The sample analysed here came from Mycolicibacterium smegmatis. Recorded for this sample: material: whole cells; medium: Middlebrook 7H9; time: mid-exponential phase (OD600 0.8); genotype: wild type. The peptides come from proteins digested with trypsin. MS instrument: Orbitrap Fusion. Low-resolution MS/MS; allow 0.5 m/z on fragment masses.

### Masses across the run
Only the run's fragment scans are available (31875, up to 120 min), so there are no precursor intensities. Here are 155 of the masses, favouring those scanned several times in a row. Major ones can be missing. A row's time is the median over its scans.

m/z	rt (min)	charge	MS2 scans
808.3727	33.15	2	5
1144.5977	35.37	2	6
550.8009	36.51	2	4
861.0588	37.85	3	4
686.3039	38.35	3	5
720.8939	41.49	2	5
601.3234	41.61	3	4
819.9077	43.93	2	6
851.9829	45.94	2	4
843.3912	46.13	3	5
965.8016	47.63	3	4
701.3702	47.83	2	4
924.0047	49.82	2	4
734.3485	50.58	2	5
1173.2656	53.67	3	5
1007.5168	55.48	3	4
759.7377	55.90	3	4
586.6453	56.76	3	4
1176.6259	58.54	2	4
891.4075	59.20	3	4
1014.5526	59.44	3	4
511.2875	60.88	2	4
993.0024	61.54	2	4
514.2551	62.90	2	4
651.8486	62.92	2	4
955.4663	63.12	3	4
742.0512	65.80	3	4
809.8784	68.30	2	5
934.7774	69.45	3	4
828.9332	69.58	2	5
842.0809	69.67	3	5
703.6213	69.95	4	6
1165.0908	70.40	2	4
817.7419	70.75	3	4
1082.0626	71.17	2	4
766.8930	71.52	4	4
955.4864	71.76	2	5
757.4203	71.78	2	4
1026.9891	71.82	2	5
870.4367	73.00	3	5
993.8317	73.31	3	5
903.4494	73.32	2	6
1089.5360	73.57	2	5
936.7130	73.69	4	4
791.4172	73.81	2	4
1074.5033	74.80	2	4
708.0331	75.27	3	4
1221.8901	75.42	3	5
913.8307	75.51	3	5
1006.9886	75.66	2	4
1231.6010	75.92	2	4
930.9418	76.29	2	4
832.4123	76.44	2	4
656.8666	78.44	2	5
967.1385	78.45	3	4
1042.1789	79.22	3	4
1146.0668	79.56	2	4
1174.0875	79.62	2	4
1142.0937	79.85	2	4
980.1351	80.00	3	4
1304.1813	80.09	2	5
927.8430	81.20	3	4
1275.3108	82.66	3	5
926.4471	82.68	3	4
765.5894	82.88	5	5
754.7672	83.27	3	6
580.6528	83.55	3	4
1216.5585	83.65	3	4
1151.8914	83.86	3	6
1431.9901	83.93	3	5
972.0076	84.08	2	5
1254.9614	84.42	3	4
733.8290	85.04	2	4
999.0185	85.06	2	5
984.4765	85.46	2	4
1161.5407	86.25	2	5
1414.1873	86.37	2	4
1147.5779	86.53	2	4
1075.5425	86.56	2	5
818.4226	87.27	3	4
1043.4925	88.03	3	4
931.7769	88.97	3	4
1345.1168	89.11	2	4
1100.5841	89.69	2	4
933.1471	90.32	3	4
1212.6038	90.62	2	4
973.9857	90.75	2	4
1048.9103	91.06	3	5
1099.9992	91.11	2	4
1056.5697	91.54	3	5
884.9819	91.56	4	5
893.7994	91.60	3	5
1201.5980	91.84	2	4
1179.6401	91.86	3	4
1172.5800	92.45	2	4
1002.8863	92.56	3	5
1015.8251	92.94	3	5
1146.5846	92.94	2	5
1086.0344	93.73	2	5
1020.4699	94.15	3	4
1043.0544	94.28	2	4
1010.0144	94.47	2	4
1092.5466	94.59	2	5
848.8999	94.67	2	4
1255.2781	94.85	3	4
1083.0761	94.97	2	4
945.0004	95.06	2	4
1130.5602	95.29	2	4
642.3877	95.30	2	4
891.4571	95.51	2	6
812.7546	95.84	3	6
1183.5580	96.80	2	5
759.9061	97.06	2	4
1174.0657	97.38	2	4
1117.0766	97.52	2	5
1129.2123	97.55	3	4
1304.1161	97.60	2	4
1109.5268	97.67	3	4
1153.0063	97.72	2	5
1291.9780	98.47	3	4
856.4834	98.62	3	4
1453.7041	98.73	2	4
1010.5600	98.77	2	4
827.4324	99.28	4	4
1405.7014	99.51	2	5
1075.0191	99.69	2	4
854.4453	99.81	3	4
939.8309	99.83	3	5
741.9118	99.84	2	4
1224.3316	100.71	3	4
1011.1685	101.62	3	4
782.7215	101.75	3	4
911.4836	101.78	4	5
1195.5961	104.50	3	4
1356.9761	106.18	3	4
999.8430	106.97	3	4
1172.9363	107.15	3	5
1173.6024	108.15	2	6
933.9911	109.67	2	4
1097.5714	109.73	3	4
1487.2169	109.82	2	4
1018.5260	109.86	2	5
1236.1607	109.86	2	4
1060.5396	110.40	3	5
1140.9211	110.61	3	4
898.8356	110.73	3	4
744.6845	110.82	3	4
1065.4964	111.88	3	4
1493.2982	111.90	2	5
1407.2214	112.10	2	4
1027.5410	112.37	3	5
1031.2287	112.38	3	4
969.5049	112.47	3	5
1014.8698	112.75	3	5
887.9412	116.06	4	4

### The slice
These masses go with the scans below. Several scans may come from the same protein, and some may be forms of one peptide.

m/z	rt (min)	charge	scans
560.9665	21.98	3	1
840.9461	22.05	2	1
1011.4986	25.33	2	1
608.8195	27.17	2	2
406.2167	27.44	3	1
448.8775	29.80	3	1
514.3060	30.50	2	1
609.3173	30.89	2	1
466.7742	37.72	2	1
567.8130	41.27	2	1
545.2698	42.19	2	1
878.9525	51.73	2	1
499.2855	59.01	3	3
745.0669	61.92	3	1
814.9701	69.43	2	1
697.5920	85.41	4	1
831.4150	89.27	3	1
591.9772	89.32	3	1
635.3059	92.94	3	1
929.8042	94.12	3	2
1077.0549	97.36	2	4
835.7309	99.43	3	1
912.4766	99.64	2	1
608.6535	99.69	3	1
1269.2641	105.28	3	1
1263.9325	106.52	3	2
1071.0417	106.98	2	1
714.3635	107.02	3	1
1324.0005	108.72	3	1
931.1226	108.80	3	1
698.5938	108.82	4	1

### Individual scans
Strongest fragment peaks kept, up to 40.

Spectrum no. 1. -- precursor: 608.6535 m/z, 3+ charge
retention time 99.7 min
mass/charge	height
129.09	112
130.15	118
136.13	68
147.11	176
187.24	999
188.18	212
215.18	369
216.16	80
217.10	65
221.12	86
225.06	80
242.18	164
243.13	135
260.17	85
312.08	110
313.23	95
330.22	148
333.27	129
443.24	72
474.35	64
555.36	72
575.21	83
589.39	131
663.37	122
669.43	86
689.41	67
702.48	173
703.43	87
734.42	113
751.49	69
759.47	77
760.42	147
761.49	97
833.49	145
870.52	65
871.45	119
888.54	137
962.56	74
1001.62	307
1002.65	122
Peak identities: y1 147.11 | y2 260.17 | y3++ 187.24 | y4 474.35 | y5 589.39 | y6 702.48 | y7 833.49 | y8 962.56 | b2 242.18 | b5 663.37 | b6 734.42 | y1-H2O 129.09 | y1-NH3 130.15 | imm(Y) 136.13 | y6 iso1 703.43
Suggested sequence: KLYEEAQEMLDTLIK [99%]
Source protein: Methionine synthase (metH, A0QZX6)

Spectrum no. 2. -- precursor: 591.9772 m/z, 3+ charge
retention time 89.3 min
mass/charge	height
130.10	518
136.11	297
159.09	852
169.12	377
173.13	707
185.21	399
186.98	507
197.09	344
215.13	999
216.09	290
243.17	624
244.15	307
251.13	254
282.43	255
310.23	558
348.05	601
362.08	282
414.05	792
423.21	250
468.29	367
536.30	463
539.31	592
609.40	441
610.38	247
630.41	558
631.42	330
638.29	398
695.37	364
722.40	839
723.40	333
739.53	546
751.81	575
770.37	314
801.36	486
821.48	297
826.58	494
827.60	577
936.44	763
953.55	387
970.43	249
Peak identities: y2 310.23 | y4 468.29 | y5 539.31 | y6 638.29 | y7 739.53 | y9 953.55 | b2 251.13 | b5 536.30 | b6 722.40 | b6++ 362.08 | b7 821.48 | b8 936.44 | imm(Y) 136.11 | imm(W) 159.09 | b6 iso1 723.40
Suggested sequence: HLDLGWVDVTVASAYK [99%]
Source protein: Aminotransferase class V (MSMEI_0952, I7FXD8)

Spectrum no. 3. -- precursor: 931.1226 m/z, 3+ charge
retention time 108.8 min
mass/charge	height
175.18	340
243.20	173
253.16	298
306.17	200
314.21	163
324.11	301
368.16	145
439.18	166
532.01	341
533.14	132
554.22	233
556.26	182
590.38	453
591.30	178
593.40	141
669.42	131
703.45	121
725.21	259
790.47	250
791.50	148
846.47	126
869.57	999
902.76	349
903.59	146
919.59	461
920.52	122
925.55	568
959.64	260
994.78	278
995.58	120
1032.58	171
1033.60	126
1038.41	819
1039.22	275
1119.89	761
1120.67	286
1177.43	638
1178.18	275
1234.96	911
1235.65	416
Peak identities: y1 175.18 | y5 593.40 | y9++ 532.01 | y13++ 725.21 | y16++ 902.76 | y18++ 994.78 | y19++ 1038.41 | y20++ 1119.89 | y22++ 1234.96 | y23+++ 869.57 | b3 324.11 | b4 439.18 | b5 554.22 | b3-H2O 306.17 | b23-H2O++ 1235.65 | y10 or y21++ 1177.43 | p-H2O+++ 925.55
Suggested sequence: ADHDDYSAILLESLADRLAEAFAER [90%]
Source protein: Methionine synthase (metH, A0QZX6)

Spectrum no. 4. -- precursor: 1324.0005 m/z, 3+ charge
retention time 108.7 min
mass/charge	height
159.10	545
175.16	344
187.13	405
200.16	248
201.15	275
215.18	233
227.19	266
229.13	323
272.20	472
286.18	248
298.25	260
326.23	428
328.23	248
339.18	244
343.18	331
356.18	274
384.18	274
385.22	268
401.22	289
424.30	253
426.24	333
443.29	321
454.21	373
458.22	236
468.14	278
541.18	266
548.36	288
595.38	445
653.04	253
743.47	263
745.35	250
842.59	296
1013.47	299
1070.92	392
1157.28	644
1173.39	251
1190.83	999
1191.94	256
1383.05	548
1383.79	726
Peak identities: y1 175.16 | y10++ 595.38 | y11++ 653.04 | y14++ 842.59 | y18++ 1070.92 | y25++ 1383.05 | y33+++ 1190.83 | b3 401.22 | b3++ 201.15 | b4-H2O 454.21 | a2 272.20 | imm(W) 159.10
Suggested sequence: WLTANGVIGFFPANAVGDDIEVYTDDTRTEVLTTLR [60%] / another sequence or form [40%]
Source protein: Methionine synthase (metH, A0QZX6), if the peptide is right

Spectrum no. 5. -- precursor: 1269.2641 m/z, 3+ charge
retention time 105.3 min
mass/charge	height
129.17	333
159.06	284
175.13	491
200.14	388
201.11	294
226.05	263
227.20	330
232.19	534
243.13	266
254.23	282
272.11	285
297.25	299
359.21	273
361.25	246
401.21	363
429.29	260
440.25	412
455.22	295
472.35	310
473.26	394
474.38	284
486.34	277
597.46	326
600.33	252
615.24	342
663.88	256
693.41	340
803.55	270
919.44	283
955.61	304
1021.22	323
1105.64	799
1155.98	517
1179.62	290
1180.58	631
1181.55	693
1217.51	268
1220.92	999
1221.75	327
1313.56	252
Peak identities: y1 175.13 | y2 232.19 | y8 955.61 | y22++ 1220.92 | b3 272.11 | b4 401.21 | b6 615.24 | b3-H2O 254.23 | a5 486.34 | y24-H2O+++ or y24-NH3+++ 919.44 | y10 or b11 1180.58 | b24++ or y23++ 1313.56
Suggested sequence: TGIELTESMAM(ox)WPGAAVSGWYFSHPQSQYFVVGR [50%] / TGIELTESM(ox)AMWPGAAVSGWYFSHPQSQYFVVGR [40%]
Source protein: Methionine synthase (metH, A0QZX6)

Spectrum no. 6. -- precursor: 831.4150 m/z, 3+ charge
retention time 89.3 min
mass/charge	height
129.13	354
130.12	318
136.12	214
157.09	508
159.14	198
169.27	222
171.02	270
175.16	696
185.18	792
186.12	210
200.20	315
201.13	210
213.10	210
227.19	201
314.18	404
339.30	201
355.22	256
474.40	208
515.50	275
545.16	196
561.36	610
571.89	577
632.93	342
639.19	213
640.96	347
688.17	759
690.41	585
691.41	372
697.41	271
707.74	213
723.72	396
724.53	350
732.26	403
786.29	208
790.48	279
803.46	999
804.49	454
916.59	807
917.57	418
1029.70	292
Peak identities: y1 175.16 | y4 474.40 | y5 561.36 | y6 690.41 | y7 803.46 | y8 916.59 | y9 1029.70 | y9++ 515.50 | b2 185.18 | b3 314.18 | b10++ 571.89 | b13++ 732.26 | a2 or y1-H2O 157.09 | imm(Y) 136.12 | y7 iso1 804.49 | y8 iso1 917.57
Suggested sequence: IAEFKADHDDYSAILLESLADR [99%]
Source protein: Methionine synthase (metH, A0QZX6)

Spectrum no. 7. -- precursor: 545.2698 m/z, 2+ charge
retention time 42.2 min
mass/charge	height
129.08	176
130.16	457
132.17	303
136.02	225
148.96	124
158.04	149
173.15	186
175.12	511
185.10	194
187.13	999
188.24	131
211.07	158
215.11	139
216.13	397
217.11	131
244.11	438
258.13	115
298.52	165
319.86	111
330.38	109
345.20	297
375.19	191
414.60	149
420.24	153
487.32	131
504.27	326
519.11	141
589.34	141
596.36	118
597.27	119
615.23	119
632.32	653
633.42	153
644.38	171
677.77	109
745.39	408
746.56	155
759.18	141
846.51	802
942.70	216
Peak identities: y1 175.12 | y3 375.19 | y4 504.27 | y5 632.32 | y6 745.39 | y7 846.51 | b2 244.11 | b3 345.20 | y1-NH3 158.04 | a2 216.13 | y5 iso1 633.42 | y6 iso1 746.56
Suggested sequence: GWTLQEAER [99%]
Source protein: Methionine synthase (metH, A0QZX6)

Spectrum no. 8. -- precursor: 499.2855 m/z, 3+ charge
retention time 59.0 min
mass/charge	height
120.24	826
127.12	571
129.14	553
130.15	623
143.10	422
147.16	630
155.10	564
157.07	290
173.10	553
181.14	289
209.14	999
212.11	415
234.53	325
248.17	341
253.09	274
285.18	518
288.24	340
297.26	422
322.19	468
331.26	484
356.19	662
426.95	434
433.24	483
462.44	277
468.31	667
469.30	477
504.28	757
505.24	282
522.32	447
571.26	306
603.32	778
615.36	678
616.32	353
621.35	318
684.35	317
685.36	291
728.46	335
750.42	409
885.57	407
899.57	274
Peak identities: y1 147.16 | y3 331.26 | y4 468.31 | y5 615.36 | y6 728.46 | y12++ 684.35 | b5 522.32 | b6 621.35 | y1-H2O 129.14 | b5-H2O 504.28 | a2 173.10 | imm(F) 120.24 | b5-H2O iso1 505.24 | y5 iso1 616.32
Suggested sequence: EAIHAVFLFHAIK [99%]
Source protein: Methionine synthase (metH, A0QZX6)

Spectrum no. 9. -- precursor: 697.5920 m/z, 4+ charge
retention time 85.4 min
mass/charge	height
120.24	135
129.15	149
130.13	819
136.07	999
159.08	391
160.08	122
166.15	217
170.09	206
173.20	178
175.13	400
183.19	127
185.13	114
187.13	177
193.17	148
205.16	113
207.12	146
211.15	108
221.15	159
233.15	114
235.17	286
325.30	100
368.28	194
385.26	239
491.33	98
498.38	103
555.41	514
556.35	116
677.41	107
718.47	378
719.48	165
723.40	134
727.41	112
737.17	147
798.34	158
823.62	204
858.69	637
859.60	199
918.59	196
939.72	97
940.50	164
Peak identities: y1 175.13 | y3 385.26 | y3++ 193.17 | y4 498.38 | y5 555.41 | y6 718.47 | y8 918.59 | y12++ 737.17 | y15++ 858.69 | b2 233.15 | b7 723.40 | y3-NH3 368.28 | a2 205.16 | b13-H2O++ or y18+++ 727.41 | imm(Y) 136.07 | imm(W) 159.08 | y5 iso1 556.35 | y6 iso1 719.48
Suggested sequence: MTPHAANWYAGDRPWDSIYGLPLR [99%]
Source protein: Aminotransferase class V (MSMEI_0952, I7FXD8)

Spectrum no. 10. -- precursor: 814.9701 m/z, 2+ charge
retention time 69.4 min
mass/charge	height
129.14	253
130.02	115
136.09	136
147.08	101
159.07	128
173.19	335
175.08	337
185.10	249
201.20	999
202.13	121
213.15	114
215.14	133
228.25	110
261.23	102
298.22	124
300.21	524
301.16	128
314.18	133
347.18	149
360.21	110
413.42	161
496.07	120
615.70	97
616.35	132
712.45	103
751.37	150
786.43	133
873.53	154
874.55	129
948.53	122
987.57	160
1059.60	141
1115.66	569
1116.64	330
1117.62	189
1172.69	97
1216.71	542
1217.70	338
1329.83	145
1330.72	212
Peak identities: y1 175.08 | y3 347.18 | y6 616.35 | y8 786.43 | y9 873.53 | y10 987.57 | y12 1115.66 | y13 1216.71 | y14 1329.83 | b2 201.20 | b3 300.21 | b4 413.42 | y2-H2O 228.25 | y7-NH3 712.45 | a2 173.19 | y12 iso1 1116.64 | y13 iso1 1217.70
Suggested sequence: TVVITGANSGLGLVTAR [99%]
Source protein: Retinol dehydrogenase 13 (MSMEG_5430, A0R3D1)

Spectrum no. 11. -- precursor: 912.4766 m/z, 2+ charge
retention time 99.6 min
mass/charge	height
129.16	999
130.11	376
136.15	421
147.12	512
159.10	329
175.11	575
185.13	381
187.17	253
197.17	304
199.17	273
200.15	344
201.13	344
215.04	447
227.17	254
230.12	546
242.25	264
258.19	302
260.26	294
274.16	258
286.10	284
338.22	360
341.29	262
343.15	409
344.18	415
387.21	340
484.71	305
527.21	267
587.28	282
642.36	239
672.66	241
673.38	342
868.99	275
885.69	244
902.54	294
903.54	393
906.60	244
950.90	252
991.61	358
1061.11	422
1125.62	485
The same neutral mass as scan 1, in a different charge state and at about the same time. Recurring here: that scan's b2, y1 and y2.
Peak identities: y1 147.12 | y2 260.26 | b2 242.25 | b8 991.61 | y1-H2O 129.16 | b3-H2O 387.21 | p-H2O++ 903.54 | imm(Y) 136.15
Suggested sequence: KLYEEAQEMLDTLIK [90%]
Source protein: Methionine synthase (metH, A0QZX6)

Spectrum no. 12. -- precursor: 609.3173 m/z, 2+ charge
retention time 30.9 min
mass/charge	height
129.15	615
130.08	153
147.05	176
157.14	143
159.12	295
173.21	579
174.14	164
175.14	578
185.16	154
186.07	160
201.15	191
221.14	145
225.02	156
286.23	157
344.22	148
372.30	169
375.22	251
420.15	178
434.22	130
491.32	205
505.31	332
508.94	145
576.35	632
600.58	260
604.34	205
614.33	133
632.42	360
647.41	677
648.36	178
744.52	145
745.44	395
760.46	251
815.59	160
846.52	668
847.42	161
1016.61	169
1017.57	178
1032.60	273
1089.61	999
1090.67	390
Relative to scan 7, the neutral mass is about 128.10 Da heavier. Shared peaks include that scan's y1, y3, y5, y6 and y7. Moved by the same mass: that scan's b2 to 372.30 (b3 here).
Peak identities: y1 175.14 | y3 375.22 | y5 632.42 | y6 745.44 | y7 846.52 | y8 1032.60 | y9 1089.61 | b2 186.07 | b3 372.30 | y1-H2O 157.14 | y2-H2O 286.23 | y5-H2O 614.33 | a3 344.22 | p-H2O++ 600.58 | imm(W) 159.12 | y7 iso1 847.42 | y9 iso1 1090.67
Suggested sequence: KGWTLQEAER [99%]
Source protein: Methionine synthase (metH, A0QZX6)

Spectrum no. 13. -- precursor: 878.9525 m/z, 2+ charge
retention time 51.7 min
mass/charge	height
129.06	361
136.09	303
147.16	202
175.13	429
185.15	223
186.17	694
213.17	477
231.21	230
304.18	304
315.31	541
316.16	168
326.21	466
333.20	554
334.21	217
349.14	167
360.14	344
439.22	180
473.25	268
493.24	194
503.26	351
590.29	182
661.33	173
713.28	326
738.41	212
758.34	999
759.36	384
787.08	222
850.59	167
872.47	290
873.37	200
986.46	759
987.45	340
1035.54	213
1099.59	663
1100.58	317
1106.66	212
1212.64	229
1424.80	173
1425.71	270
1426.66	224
Peak identities: y1 175.13 | y5 503.26 | y6 590.29 | y7 661.33 | y8 758.34 | y9 872.47 | y10 986.46 | y11 1099.59 | y12 1212.64 | y14 1424.80 | y14++ 713.28 | y16++ 850.59 | b2 186.17 | b3 333.20 | y8 iso1 759.36 | y9 iso1 873.37 | y10 iso1 987.45 | y11 iso1 1100.58
Suggested sequence: GKFPDILNNPASGEAAR [99%]
Source protein: Methionine synthase (metH, A0QZX6)

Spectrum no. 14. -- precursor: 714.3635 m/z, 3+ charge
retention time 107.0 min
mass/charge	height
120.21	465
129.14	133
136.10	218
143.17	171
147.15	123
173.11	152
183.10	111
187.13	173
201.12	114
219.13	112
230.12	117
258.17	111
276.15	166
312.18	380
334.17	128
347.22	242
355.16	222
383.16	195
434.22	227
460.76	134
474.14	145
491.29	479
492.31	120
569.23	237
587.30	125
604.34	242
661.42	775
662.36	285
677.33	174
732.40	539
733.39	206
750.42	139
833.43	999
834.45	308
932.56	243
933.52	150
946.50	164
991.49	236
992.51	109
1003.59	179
Peak identities: y1 147.15 | y2 276.15 | y3 347.22 | y4 434.22 | y5 491.29 | y6 604.34 | y7 661.42 | y8 732.40 | y9 833.43 | y10 932.56 | y11 1003.59 | b4++ 201.12 | b6 587.30 | b7 750.42 | b9++ 460.76 | b10 991.49 | y1-H2O 129.14 | y2-H2O 258.17 | b4-H2O 383.16 | b6-H2O 569.23 | imm(F) 120.21 | imm(Y) 136.10 | y5 iso1 492.31 | y7 iso1 662.36 | y8 iso1 733.39 | y9 iso1 834.45 | b10 iso1 992.51
Suggested sequence: ETGLADYIGAFAVTAGLGSAEK [99%]
Source protein: Methionine synthase (metH, A0QZX6)

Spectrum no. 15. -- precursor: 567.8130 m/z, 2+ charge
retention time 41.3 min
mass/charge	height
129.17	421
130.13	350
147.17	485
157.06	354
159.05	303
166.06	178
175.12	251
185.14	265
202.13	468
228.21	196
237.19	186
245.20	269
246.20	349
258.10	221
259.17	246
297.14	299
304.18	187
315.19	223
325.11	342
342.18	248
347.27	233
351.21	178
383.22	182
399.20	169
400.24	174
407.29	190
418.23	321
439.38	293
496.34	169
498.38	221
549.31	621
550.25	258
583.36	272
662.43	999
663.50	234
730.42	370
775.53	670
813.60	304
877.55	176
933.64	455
Peak identities: y1 147.17 | y2 246.20 | y3 347.27 | y4 418.23 | y5 549.31 | y6 662.43 | y7 775.53 | y9 933.64 | b2 202.13 | b3 259.17 | y1-H2O 129.17 | y2-H2O 228.21 | y4-H2O 400.24 | b2-NH3 185.14 | b4-H2O 342.18 | y5 iso1 550.25 | y6 iso1 663.50
Suggested sequence: SNGTIIMATVK [99%]
Source protein: Methionine synthase (metH, A0QZX6)

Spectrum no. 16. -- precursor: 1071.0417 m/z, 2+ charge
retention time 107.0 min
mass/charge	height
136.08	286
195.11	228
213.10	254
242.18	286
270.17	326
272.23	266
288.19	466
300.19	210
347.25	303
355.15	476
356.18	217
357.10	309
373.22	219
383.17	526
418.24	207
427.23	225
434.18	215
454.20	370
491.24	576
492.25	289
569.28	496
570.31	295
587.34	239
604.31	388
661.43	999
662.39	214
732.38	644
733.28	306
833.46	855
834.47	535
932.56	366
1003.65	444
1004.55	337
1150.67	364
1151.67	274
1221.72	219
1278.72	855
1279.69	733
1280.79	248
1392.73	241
Same neutral mass as scan 14, in a different charge state and at about the same time. Shared peaks include that scan's y3, y4, y5, y6, y7, y9, y10 and y11.
Peak identities: y3 347.25 | y4 434.18 | y5 491.24 | y6 604.31 | y7 661.43 | y9 833.46 | y10 932.56 | y11 1003.65 | y12 1150.67 | y13 1221.72 | y14 1278.72 | b3 288.19 | b6 587.34 | b2-H2O 213.10 | b3-H2O 270.17 | b4-H2O 383.17 | b5-H2O 454.20 | b6-H2O 569.28 | b14-NH3 1392.73 | a4 373.22 | y8 or b7-H2O 732.38 | imm(Y) 136.08 | y7 iso1 662.39 | y9 iso1 834.47 | y11 iso1 1004.55 | y12 iso1 1151.67 | y14 iso1 1279.69
Suggested sequence: ETGLADYIGAFAVTAGLGSAEK [99%]
Source protein: Methionine synthase (metH, A0QZX6)

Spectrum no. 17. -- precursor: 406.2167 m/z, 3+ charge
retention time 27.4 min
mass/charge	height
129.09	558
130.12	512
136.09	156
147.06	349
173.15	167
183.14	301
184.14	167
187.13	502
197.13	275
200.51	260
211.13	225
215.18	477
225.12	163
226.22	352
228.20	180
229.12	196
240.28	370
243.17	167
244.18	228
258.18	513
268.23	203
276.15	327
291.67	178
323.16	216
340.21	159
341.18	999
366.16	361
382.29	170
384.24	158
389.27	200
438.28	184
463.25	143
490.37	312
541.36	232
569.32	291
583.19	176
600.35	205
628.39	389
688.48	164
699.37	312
Peak identities: y1 147.06 | y2 276.15 | y3 389.27 | y4 490.37 | b2 244.18 | b5 628.39 | y1-H2O 129.09 | b3-H2O 382.29
Suggested sequence: NERPMVTLEK [99%]
Source protein: Methionine synthase (metH, A0QZX6)

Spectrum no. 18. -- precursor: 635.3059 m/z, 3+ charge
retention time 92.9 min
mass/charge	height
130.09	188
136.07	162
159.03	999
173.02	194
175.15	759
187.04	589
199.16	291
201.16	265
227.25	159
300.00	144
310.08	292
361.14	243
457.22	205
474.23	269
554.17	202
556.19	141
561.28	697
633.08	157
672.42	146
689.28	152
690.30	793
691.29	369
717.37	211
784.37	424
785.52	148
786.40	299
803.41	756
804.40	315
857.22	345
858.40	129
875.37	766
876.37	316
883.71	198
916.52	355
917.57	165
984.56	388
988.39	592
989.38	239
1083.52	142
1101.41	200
Against scan 6, the neutral mass is about 588.33 Da lighter. Recurring here: that scan's y1, y4, y5, y6, y7 and y8.
Peak identities: y1 175.15 | y3 361.14 | y4 474.23 | y5 561.28 | y6 690.30 | y7 803.41 | y8 916.52 | b2 187.04 | b5 554.17 | b6 717.37 | b8 875.37 | b9 988.39 | b10 1101.41 | b12++ 672.42 | y4-NH3 457.22 | y7-NH3 786.40 | a2 159.03 | a6 689.28 | b10-H2O or y10-NH3 1083.52 | imm(Y) 136.07 | y6 iso1 691.29 | y7 iso1 804.40 | b8 iso1 876.37 | y8 iso1 917.57 | b9 iso1 989.38
Suggested sequence: ADHDDYSAILLESLADR [99%]
Source protein: Methionine synthase (metH, A0QZX6)

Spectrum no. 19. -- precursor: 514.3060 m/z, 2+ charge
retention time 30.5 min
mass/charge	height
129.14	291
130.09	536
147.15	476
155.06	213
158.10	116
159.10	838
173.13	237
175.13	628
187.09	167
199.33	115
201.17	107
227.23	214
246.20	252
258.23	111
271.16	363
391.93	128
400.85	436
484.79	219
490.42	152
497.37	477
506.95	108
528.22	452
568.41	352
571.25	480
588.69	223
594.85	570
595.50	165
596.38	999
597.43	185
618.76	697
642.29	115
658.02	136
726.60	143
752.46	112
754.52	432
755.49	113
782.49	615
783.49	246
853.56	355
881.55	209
Peak identities: y1 147.15 | y2 246.20 | b5 497.37 | b6 596.38 | b7 782.49 | b7++ 391.93 | b8 881.55 | y1-NH3 130.09 | b2-NH3 227.23 | a1 or y1-H2O 129.14 | imm(W) 159.10 | b6 iso1 597.43 | b7 iso1 783.49
Suggested sequence: RSGPVVWVK [98%]
Source protein: Methionine synthase (metH, A0QZX6)

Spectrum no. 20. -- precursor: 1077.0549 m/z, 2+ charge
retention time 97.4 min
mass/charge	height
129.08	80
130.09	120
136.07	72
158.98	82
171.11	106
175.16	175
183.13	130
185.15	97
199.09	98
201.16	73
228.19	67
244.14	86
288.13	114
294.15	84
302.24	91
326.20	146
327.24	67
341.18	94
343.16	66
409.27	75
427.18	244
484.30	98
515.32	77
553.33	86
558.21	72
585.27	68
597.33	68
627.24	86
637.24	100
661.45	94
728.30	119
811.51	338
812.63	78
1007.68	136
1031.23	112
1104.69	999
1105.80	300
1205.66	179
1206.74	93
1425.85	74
Peak identities: y1 175.16 | y2 288.13 | y5 515.32 | y8 811.51 | y10 1007.68 | y11 1104.69 | y12 1205.66 | y14 1425.85 | b2 199.09 | b4 427.18 | b6 728.30 | b3-H2O 294.15 | b4-H2O 409.27 | a2 171.11 | a5 585.27 | imm(Y) 136.07 | imm(W) 158.98 | y8 iso1 812.63 | y11 iso1 1105.80 | y12 iso1 1206.74
Suggested sequence: TPIDWDGYTPPVPAQGLGIR [99%]
Source protein: Methionine synthase (metH, A0QZX6)

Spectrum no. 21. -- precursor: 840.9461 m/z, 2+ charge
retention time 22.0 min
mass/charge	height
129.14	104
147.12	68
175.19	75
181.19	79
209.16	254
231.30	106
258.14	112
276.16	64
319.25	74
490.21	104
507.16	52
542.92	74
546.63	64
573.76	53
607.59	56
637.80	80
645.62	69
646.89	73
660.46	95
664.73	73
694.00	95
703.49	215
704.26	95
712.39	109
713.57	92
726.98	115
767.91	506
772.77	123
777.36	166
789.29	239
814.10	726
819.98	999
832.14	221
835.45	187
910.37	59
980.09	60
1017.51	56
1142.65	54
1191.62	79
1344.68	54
Compared with scan 17, the neutral mass is about 464.25 Da heavier. Shared peaks include scan 17's y1, y2 and y4.
Peak identities: y1 147.12 | y2 276.16 | y4 490.21 | y11 1344.68 | y13++ 772.77 | b2 209.16 | b10 1191.62 | b11++ 646.89 | b13++ 767.91 | y1-H2O 129.14 | y2-H2O 258.14 | y9-H2O++ 542.92 | b3-H2O 319.25 | a2 181.19 | b12++ or y6-NH3 703.49 | p-H2O++ 832.14
Suggested sequence: HAQKNERPMVTLEK [99%]
Source protein: Methionine synthase (metH, A0QZX6)

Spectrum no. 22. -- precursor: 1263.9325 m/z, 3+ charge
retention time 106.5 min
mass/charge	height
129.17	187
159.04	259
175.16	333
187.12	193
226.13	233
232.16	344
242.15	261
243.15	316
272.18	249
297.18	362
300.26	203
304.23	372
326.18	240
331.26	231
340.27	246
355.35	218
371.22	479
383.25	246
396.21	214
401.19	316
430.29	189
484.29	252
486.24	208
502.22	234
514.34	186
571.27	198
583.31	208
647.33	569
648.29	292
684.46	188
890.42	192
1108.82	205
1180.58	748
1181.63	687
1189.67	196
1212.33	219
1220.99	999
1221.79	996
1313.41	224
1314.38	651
Peak identities: y1 175.16 | y2 232.16 | y3 331.26 | y4 430.29 | y10 1180.58 | y22++ 1220.99 | y23++ 1313.41 | b3 272.18 | b4 401.19 | b5 514.34 | b4-H2O 383.25 | a5 486.24 | y10 iso1 1181.63
Suggested sequence: TGIELTESMAMWPGAAVSGWYFSHPQSQYFVVGR [90%]
Source protein: Methionine synthase (metH, A0QZX6)

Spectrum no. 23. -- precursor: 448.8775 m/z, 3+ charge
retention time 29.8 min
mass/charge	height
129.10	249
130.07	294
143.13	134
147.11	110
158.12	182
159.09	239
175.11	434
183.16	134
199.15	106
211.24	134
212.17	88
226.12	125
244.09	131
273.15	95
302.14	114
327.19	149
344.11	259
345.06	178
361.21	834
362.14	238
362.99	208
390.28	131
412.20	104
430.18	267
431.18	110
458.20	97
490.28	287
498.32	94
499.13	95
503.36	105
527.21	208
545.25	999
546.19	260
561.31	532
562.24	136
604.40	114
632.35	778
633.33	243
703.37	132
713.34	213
Peak identities: y1 175.11 | y2 361.21 | y3 490.28 | y4 561.31 | y5 632.35 | y6 703.37 | y8++ 458.20 | b2 244.09 | b4 430.18 | b5 545.25 | b7 713.34 | y1-NH3 158.12 | b2-H2O 226.12 | b4-H2O 412.20 | b5-H2O 527.21 | a3 or b5++ 273.15 | imm(W) 159.09 | y2 iso1 362.14 | b5 iso1 546.19 | y4 iso1 562.24 | y5 iso1 633.33
Suggested sequence: DKGEDPAAAEWR [99%]
Source protein: Methionine synthase (metH, A0QZX6)

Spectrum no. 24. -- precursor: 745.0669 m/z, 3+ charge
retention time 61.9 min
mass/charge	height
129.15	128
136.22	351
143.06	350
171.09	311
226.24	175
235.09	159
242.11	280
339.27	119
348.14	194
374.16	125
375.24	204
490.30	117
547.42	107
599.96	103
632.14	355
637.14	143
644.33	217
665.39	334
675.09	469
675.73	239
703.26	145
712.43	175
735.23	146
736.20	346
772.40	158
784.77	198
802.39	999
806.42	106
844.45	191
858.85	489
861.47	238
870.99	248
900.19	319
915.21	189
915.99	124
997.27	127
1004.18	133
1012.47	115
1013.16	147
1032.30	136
Peak identities: y3 375.24 | y6 644.33 | y7 772.40 | y14++ 802.39 | y15++ 858.85 | y16++ 915.21 | y18++ 1032.30 | b2 171.09 | b3 242.11 | b15++ 844.45 | y9-NH3 1012.47 | a2 143.06 | y4 or a5 490.30 | imm(Y) 136.22
Suggested sequence: AVAYLLPYIEAEKKPGDAER [99%]
Source protein: Methionine synthase (metH, A0QZX6)

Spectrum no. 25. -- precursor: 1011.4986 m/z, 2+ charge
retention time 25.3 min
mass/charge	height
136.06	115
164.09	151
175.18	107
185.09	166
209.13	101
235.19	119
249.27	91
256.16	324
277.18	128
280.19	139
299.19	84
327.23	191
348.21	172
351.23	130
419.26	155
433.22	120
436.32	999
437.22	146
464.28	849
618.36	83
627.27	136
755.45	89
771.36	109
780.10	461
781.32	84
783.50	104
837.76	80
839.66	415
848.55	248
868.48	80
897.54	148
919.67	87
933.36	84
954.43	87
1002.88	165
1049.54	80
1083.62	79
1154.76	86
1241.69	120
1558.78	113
Peak identities: y1 175.18 | y4 433.22 | y6 627.27 | y7 755.45 | y10 1083.62 | y12 1241.69 | y15 1558.78 | y15++ 780.10 | y16++ 848.55 | y18++ 919.67 | b2 185.09 | b3 256.16 | b4 327.23 | b5 464.28 | b7 618.36 | a4 299.19 | a5 436.32 | y11 or b12 1154.76 | imm(Y) 136.06
Suggested sequence: ALAAHPGYSATNLQGHSGNR [99%]
Source protein: Retinol dehydrogenase 13 (MSMEG_5430, A0R3D1)

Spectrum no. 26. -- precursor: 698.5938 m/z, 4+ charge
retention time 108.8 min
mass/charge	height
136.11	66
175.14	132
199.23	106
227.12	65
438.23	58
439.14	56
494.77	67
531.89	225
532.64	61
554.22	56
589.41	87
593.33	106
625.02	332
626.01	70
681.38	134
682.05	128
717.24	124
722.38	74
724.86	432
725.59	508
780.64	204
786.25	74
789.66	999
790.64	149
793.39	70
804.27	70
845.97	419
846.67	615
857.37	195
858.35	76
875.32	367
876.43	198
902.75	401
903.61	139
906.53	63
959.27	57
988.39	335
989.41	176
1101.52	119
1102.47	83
The same neutral mass as scan 3, in a different charge state and at about the same time. Shared peaks include scan 3's b5, y1, y5, y9++, y13++ and y16++.
Peak identities: y1 175.14 | y5 593.33 | y6 722.38 | y7 793.39 | y8 906.53 | y9++ 531.89 | y10++ 589.41 | y11++ 625.02 | y12++ 681.38 | y13++ 724.86 | y14++ 789.66 | y15++ 845.97 | y16++ 902.75 | y17++ 959.27 | b5 554.22 | b6 717.24 | b7 804.27 | b8 875.32 | b8++ 438.23 | b9 988.39 | b9++ 494.77 | b10 1101.52 | y14-H2O++ 780.64 | b7-H2O 786.25 | b8-H2O 857.37 | imm(Y) 136.11 | b8-H2O iso1 858.35 | b8 iso1 876.43 | b9 iso1 989.41 | b10 iso1 1102.47
Suggested sequence: ADHDDYSAILLESLADRLAEAFAER [99%]
Source protein: Methionine synthase (metH, A0QZX6)

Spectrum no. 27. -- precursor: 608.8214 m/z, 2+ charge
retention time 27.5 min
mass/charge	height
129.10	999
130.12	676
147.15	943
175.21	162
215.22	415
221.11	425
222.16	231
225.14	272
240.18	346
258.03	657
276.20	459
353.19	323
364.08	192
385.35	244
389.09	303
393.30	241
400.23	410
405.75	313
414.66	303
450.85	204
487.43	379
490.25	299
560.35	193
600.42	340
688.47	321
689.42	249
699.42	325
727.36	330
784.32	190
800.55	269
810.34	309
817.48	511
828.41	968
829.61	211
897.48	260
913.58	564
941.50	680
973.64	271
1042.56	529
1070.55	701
The same neutral mass as scan 17, at another charge and at about the same time. Shared peaks include that scan's y1, y2 and y4.
Peak identities: y1 147.15 | y2 276.20 | y4 490.25 | y7 817.48 | y8 973.64 | y8++ 487.43 | b3 400.23 | b6 727.36 | b7 828.41 | b8 941.50 | b9 1070.55 | y1-H2O 129.10 | b7 iso1 829.61
Suggested sequence: NERPMVTLEK [99%]
Source protein: Methionine synthase (metH, A0QZX6)

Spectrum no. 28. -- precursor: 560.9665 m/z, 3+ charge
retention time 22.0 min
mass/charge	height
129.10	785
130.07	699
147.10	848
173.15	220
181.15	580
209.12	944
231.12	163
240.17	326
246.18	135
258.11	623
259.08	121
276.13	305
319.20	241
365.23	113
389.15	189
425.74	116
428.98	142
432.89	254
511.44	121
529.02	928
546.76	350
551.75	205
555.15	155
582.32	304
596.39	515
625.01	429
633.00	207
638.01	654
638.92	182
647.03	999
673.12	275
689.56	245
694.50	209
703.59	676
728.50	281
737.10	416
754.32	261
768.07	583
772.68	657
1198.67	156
The same neutral mass as scan 21, in a different charge state and at about the same time. Recurring here: that scan's b2, b11++, b13++, y1, y2 and y13++.
Peak identities: y1 147.10 | y2 276.13 | y3 389.15 | y9++ 551.75 | y11++ 673.12 | y12++ 737.10 | y13++ 772.68 | b2 209.12 | b7++ 432.89 | b9++ 546.76 | b9+++ 365.23 | b10++ 596.39 | b11++ 647.03 | b12++ 703.59 | b13++ 768.07 | y1-H2O 129.10 | y10-H2O 1198.67 | b3-H2O 319.20 | b11-H2O++ 638.01 | b12-H2O++ 694.50 | a2 181.15 | p-H2O+++ 555.15
Suggested sequence: HAQKNERPMVTLEK [99%]
Source protein: Methionine synthase (metH, A0QZX6)

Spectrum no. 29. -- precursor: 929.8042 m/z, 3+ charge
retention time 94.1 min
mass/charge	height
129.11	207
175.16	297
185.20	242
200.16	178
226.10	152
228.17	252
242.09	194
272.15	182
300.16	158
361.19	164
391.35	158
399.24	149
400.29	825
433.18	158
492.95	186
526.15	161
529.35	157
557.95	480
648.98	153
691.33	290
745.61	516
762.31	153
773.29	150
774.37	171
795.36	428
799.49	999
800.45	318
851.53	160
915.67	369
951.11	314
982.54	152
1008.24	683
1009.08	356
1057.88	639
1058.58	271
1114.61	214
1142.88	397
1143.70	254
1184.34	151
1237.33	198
Peak identities: y1 175.16 | y6 799.49 | y6++ 400.29 | y9 1114.61 | y9++ 557.95 | y12++ 745.61 | y13++ 795.36 | y14++ 851.53 | y16++ 915.67 | y17++ 951.11 | y18++ 1008.24 | y19++ 1057.88 | y21++ 1142.88 | y21+++ 762.31 | b2 129.11 | b3 242.09 | b8 773.29 | a12 1058.58 | y6 iso1 800.45
Suggested sequence: AGLDM(ox)GIVNAGALVPYDSIDPELRER [99%]
Source protein: Methionine synthase (metH, A0QZX6)

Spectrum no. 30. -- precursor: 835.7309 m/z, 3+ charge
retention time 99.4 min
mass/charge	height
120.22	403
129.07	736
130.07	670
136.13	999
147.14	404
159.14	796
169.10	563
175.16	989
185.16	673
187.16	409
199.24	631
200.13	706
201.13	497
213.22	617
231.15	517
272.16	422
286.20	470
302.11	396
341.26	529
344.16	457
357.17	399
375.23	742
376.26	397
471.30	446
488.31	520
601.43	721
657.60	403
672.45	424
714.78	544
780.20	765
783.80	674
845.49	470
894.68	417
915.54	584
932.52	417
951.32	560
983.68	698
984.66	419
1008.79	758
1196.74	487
Peak identities: y1 175.16 | y3 375.23 | y4 488.31 | y5 601.43 | y6 672.45 | y8 915.54 | b2 231.15 | b3 344.16 | imm(Y) 136.13 | imm(W) 159.14
Suggested sequence: TELWAYQPDEELDNEALIAER [90%]
Source protein: Methionine synthase (metH, A0QZX6)

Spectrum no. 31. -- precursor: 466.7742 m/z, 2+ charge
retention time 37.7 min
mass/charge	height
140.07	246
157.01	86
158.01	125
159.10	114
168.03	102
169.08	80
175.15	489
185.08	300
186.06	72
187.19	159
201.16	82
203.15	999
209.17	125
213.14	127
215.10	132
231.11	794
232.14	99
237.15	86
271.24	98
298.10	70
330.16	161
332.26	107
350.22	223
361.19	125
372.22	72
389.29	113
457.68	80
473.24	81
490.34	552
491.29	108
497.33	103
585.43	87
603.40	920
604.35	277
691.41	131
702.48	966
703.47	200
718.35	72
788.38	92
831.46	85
Peak identities: y1 175.15 | y3 389.29 | y4 490.34 | y5 603.40 | y6 702.48 | y7 831.46 | b2 231.11 | b3 330.16 | y2-NH3 271.24 | y3-NH3 372.22 | y5-H2O 585.43 | b2-H2O 213.14 | a2 203.15 | p-H2O++ 457.68 | y4 iso1 491.29 | y5 iso1 604.35 | y6 iso1 703.47
Suggested sequence: TEVLTTLR [99%]
Source protein: Methionine synthase (metH, A0QZX6)

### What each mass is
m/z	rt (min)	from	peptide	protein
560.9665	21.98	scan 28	HAQKNERPMVTLEK	metH
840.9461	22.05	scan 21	HAQKNERPMVTLEK	metH
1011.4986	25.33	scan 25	ALAAHPGYSATNLQGHSGNR	Retinol dehydrogenase 13 (A0R3D1)
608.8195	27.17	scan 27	NERPMVTLEK	metH
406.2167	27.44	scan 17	NERPMVTLEK	metH
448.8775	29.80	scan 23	DKGEDPAAAEWR	metH
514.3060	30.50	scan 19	RSGPVVWVK	metH
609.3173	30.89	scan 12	KGWTLQEAER	metH
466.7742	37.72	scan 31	TEVLTTLR	metH
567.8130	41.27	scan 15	SNGTIIMATVK	metH
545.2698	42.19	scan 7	GWTLQEAER	metH
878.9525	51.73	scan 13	GKFPDILNNPASGEAAR	metH
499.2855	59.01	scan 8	EAIHAVFLFHAIK	metH
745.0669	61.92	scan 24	AVAYLLPYIEAEKKPGDAER	metH
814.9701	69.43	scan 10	TVVITGANSGLGLVTAR	Retinol dehydrogenase 13 (A0R3D1)
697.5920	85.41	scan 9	MTPHAANWYAGDRPWDSIYGLPLR	Aminotransferase class V (I7FXD8)
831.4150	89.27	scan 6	IAEFKADHDDYSAILLESLADR	metH
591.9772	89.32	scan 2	HLDLGWVDVTVASAYK	Aminotransferase class V (I7FXD8)
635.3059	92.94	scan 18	ADHDDYSAILLESLADR	metH
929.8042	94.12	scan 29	AGLDM(ox)GIVNAGALVPYDSIDPELRER	metH
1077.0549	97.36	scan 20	TPIDWDGYTPPVPAQGLGIR	metH
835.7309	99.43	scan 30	TELWAYQPDEELDNEALIAER	metH
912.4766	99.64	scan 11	KLYEEAQEMLDTLIK	metH
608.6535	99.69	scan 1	KLYEEAQEMLDTLIK	metH
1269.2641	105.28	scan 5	TGIELTESMAM(ox)WPGAAVSGWYFSHPQSQYFVVGR (site uncertain)	metH
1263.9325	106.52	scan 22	TGIELTESMAMWPGAAVSGWYFSHPQSQYFVVGR	metH
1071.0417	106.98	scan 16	ETGLADYIGAFAVTAGLGSAEK	metH
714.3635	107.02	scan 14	ETGLADYIGAFAVTAGLGSAEK	metH
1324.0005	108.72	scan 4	WLTANGVIGFFPANAVGDDIEVYTDDTRTEVLTTLR (uncertain)	metH, if the peptide is right
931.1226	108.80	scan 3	ADHDDYSAILLESLADRLAEAFAER	metH
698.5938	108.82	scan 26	ADHDDYSAILLESLADRLAEAFAER	metH

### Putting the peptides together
- Scans 1, 3, 5, 6, 7, 8, 11, 12, 13, 14, 15, 16, 17, 18, 19, 20, 21, 22, 23, 24, 26, 27, 28, 29, 30 and 31: 20 peptides of Methionine synthase (metH, A0QZX6). These scans cover residues 588-626, 653-664, 741-771, 866-874, 910-923, 929-948, 975-1006, 1037-1044, 1069-1120, 1127-1147, 1179-1212 and 1225-1234 of its 1246 residues. Scan 4 may belong here too.
- Scans 2 and 9: 2 peptides of Aminotransferase class V (MSMEI_0952, I7FXD8). These scans cover residues 178-193 and 214-237 of its 346 residues.
- Scans 10 and 25: 2 peptides of Retinol dehydrogenase 13 (MSMEG_5430, A0R3D1). These scans cover residues 16-32 and 191-210 of its 290 residues.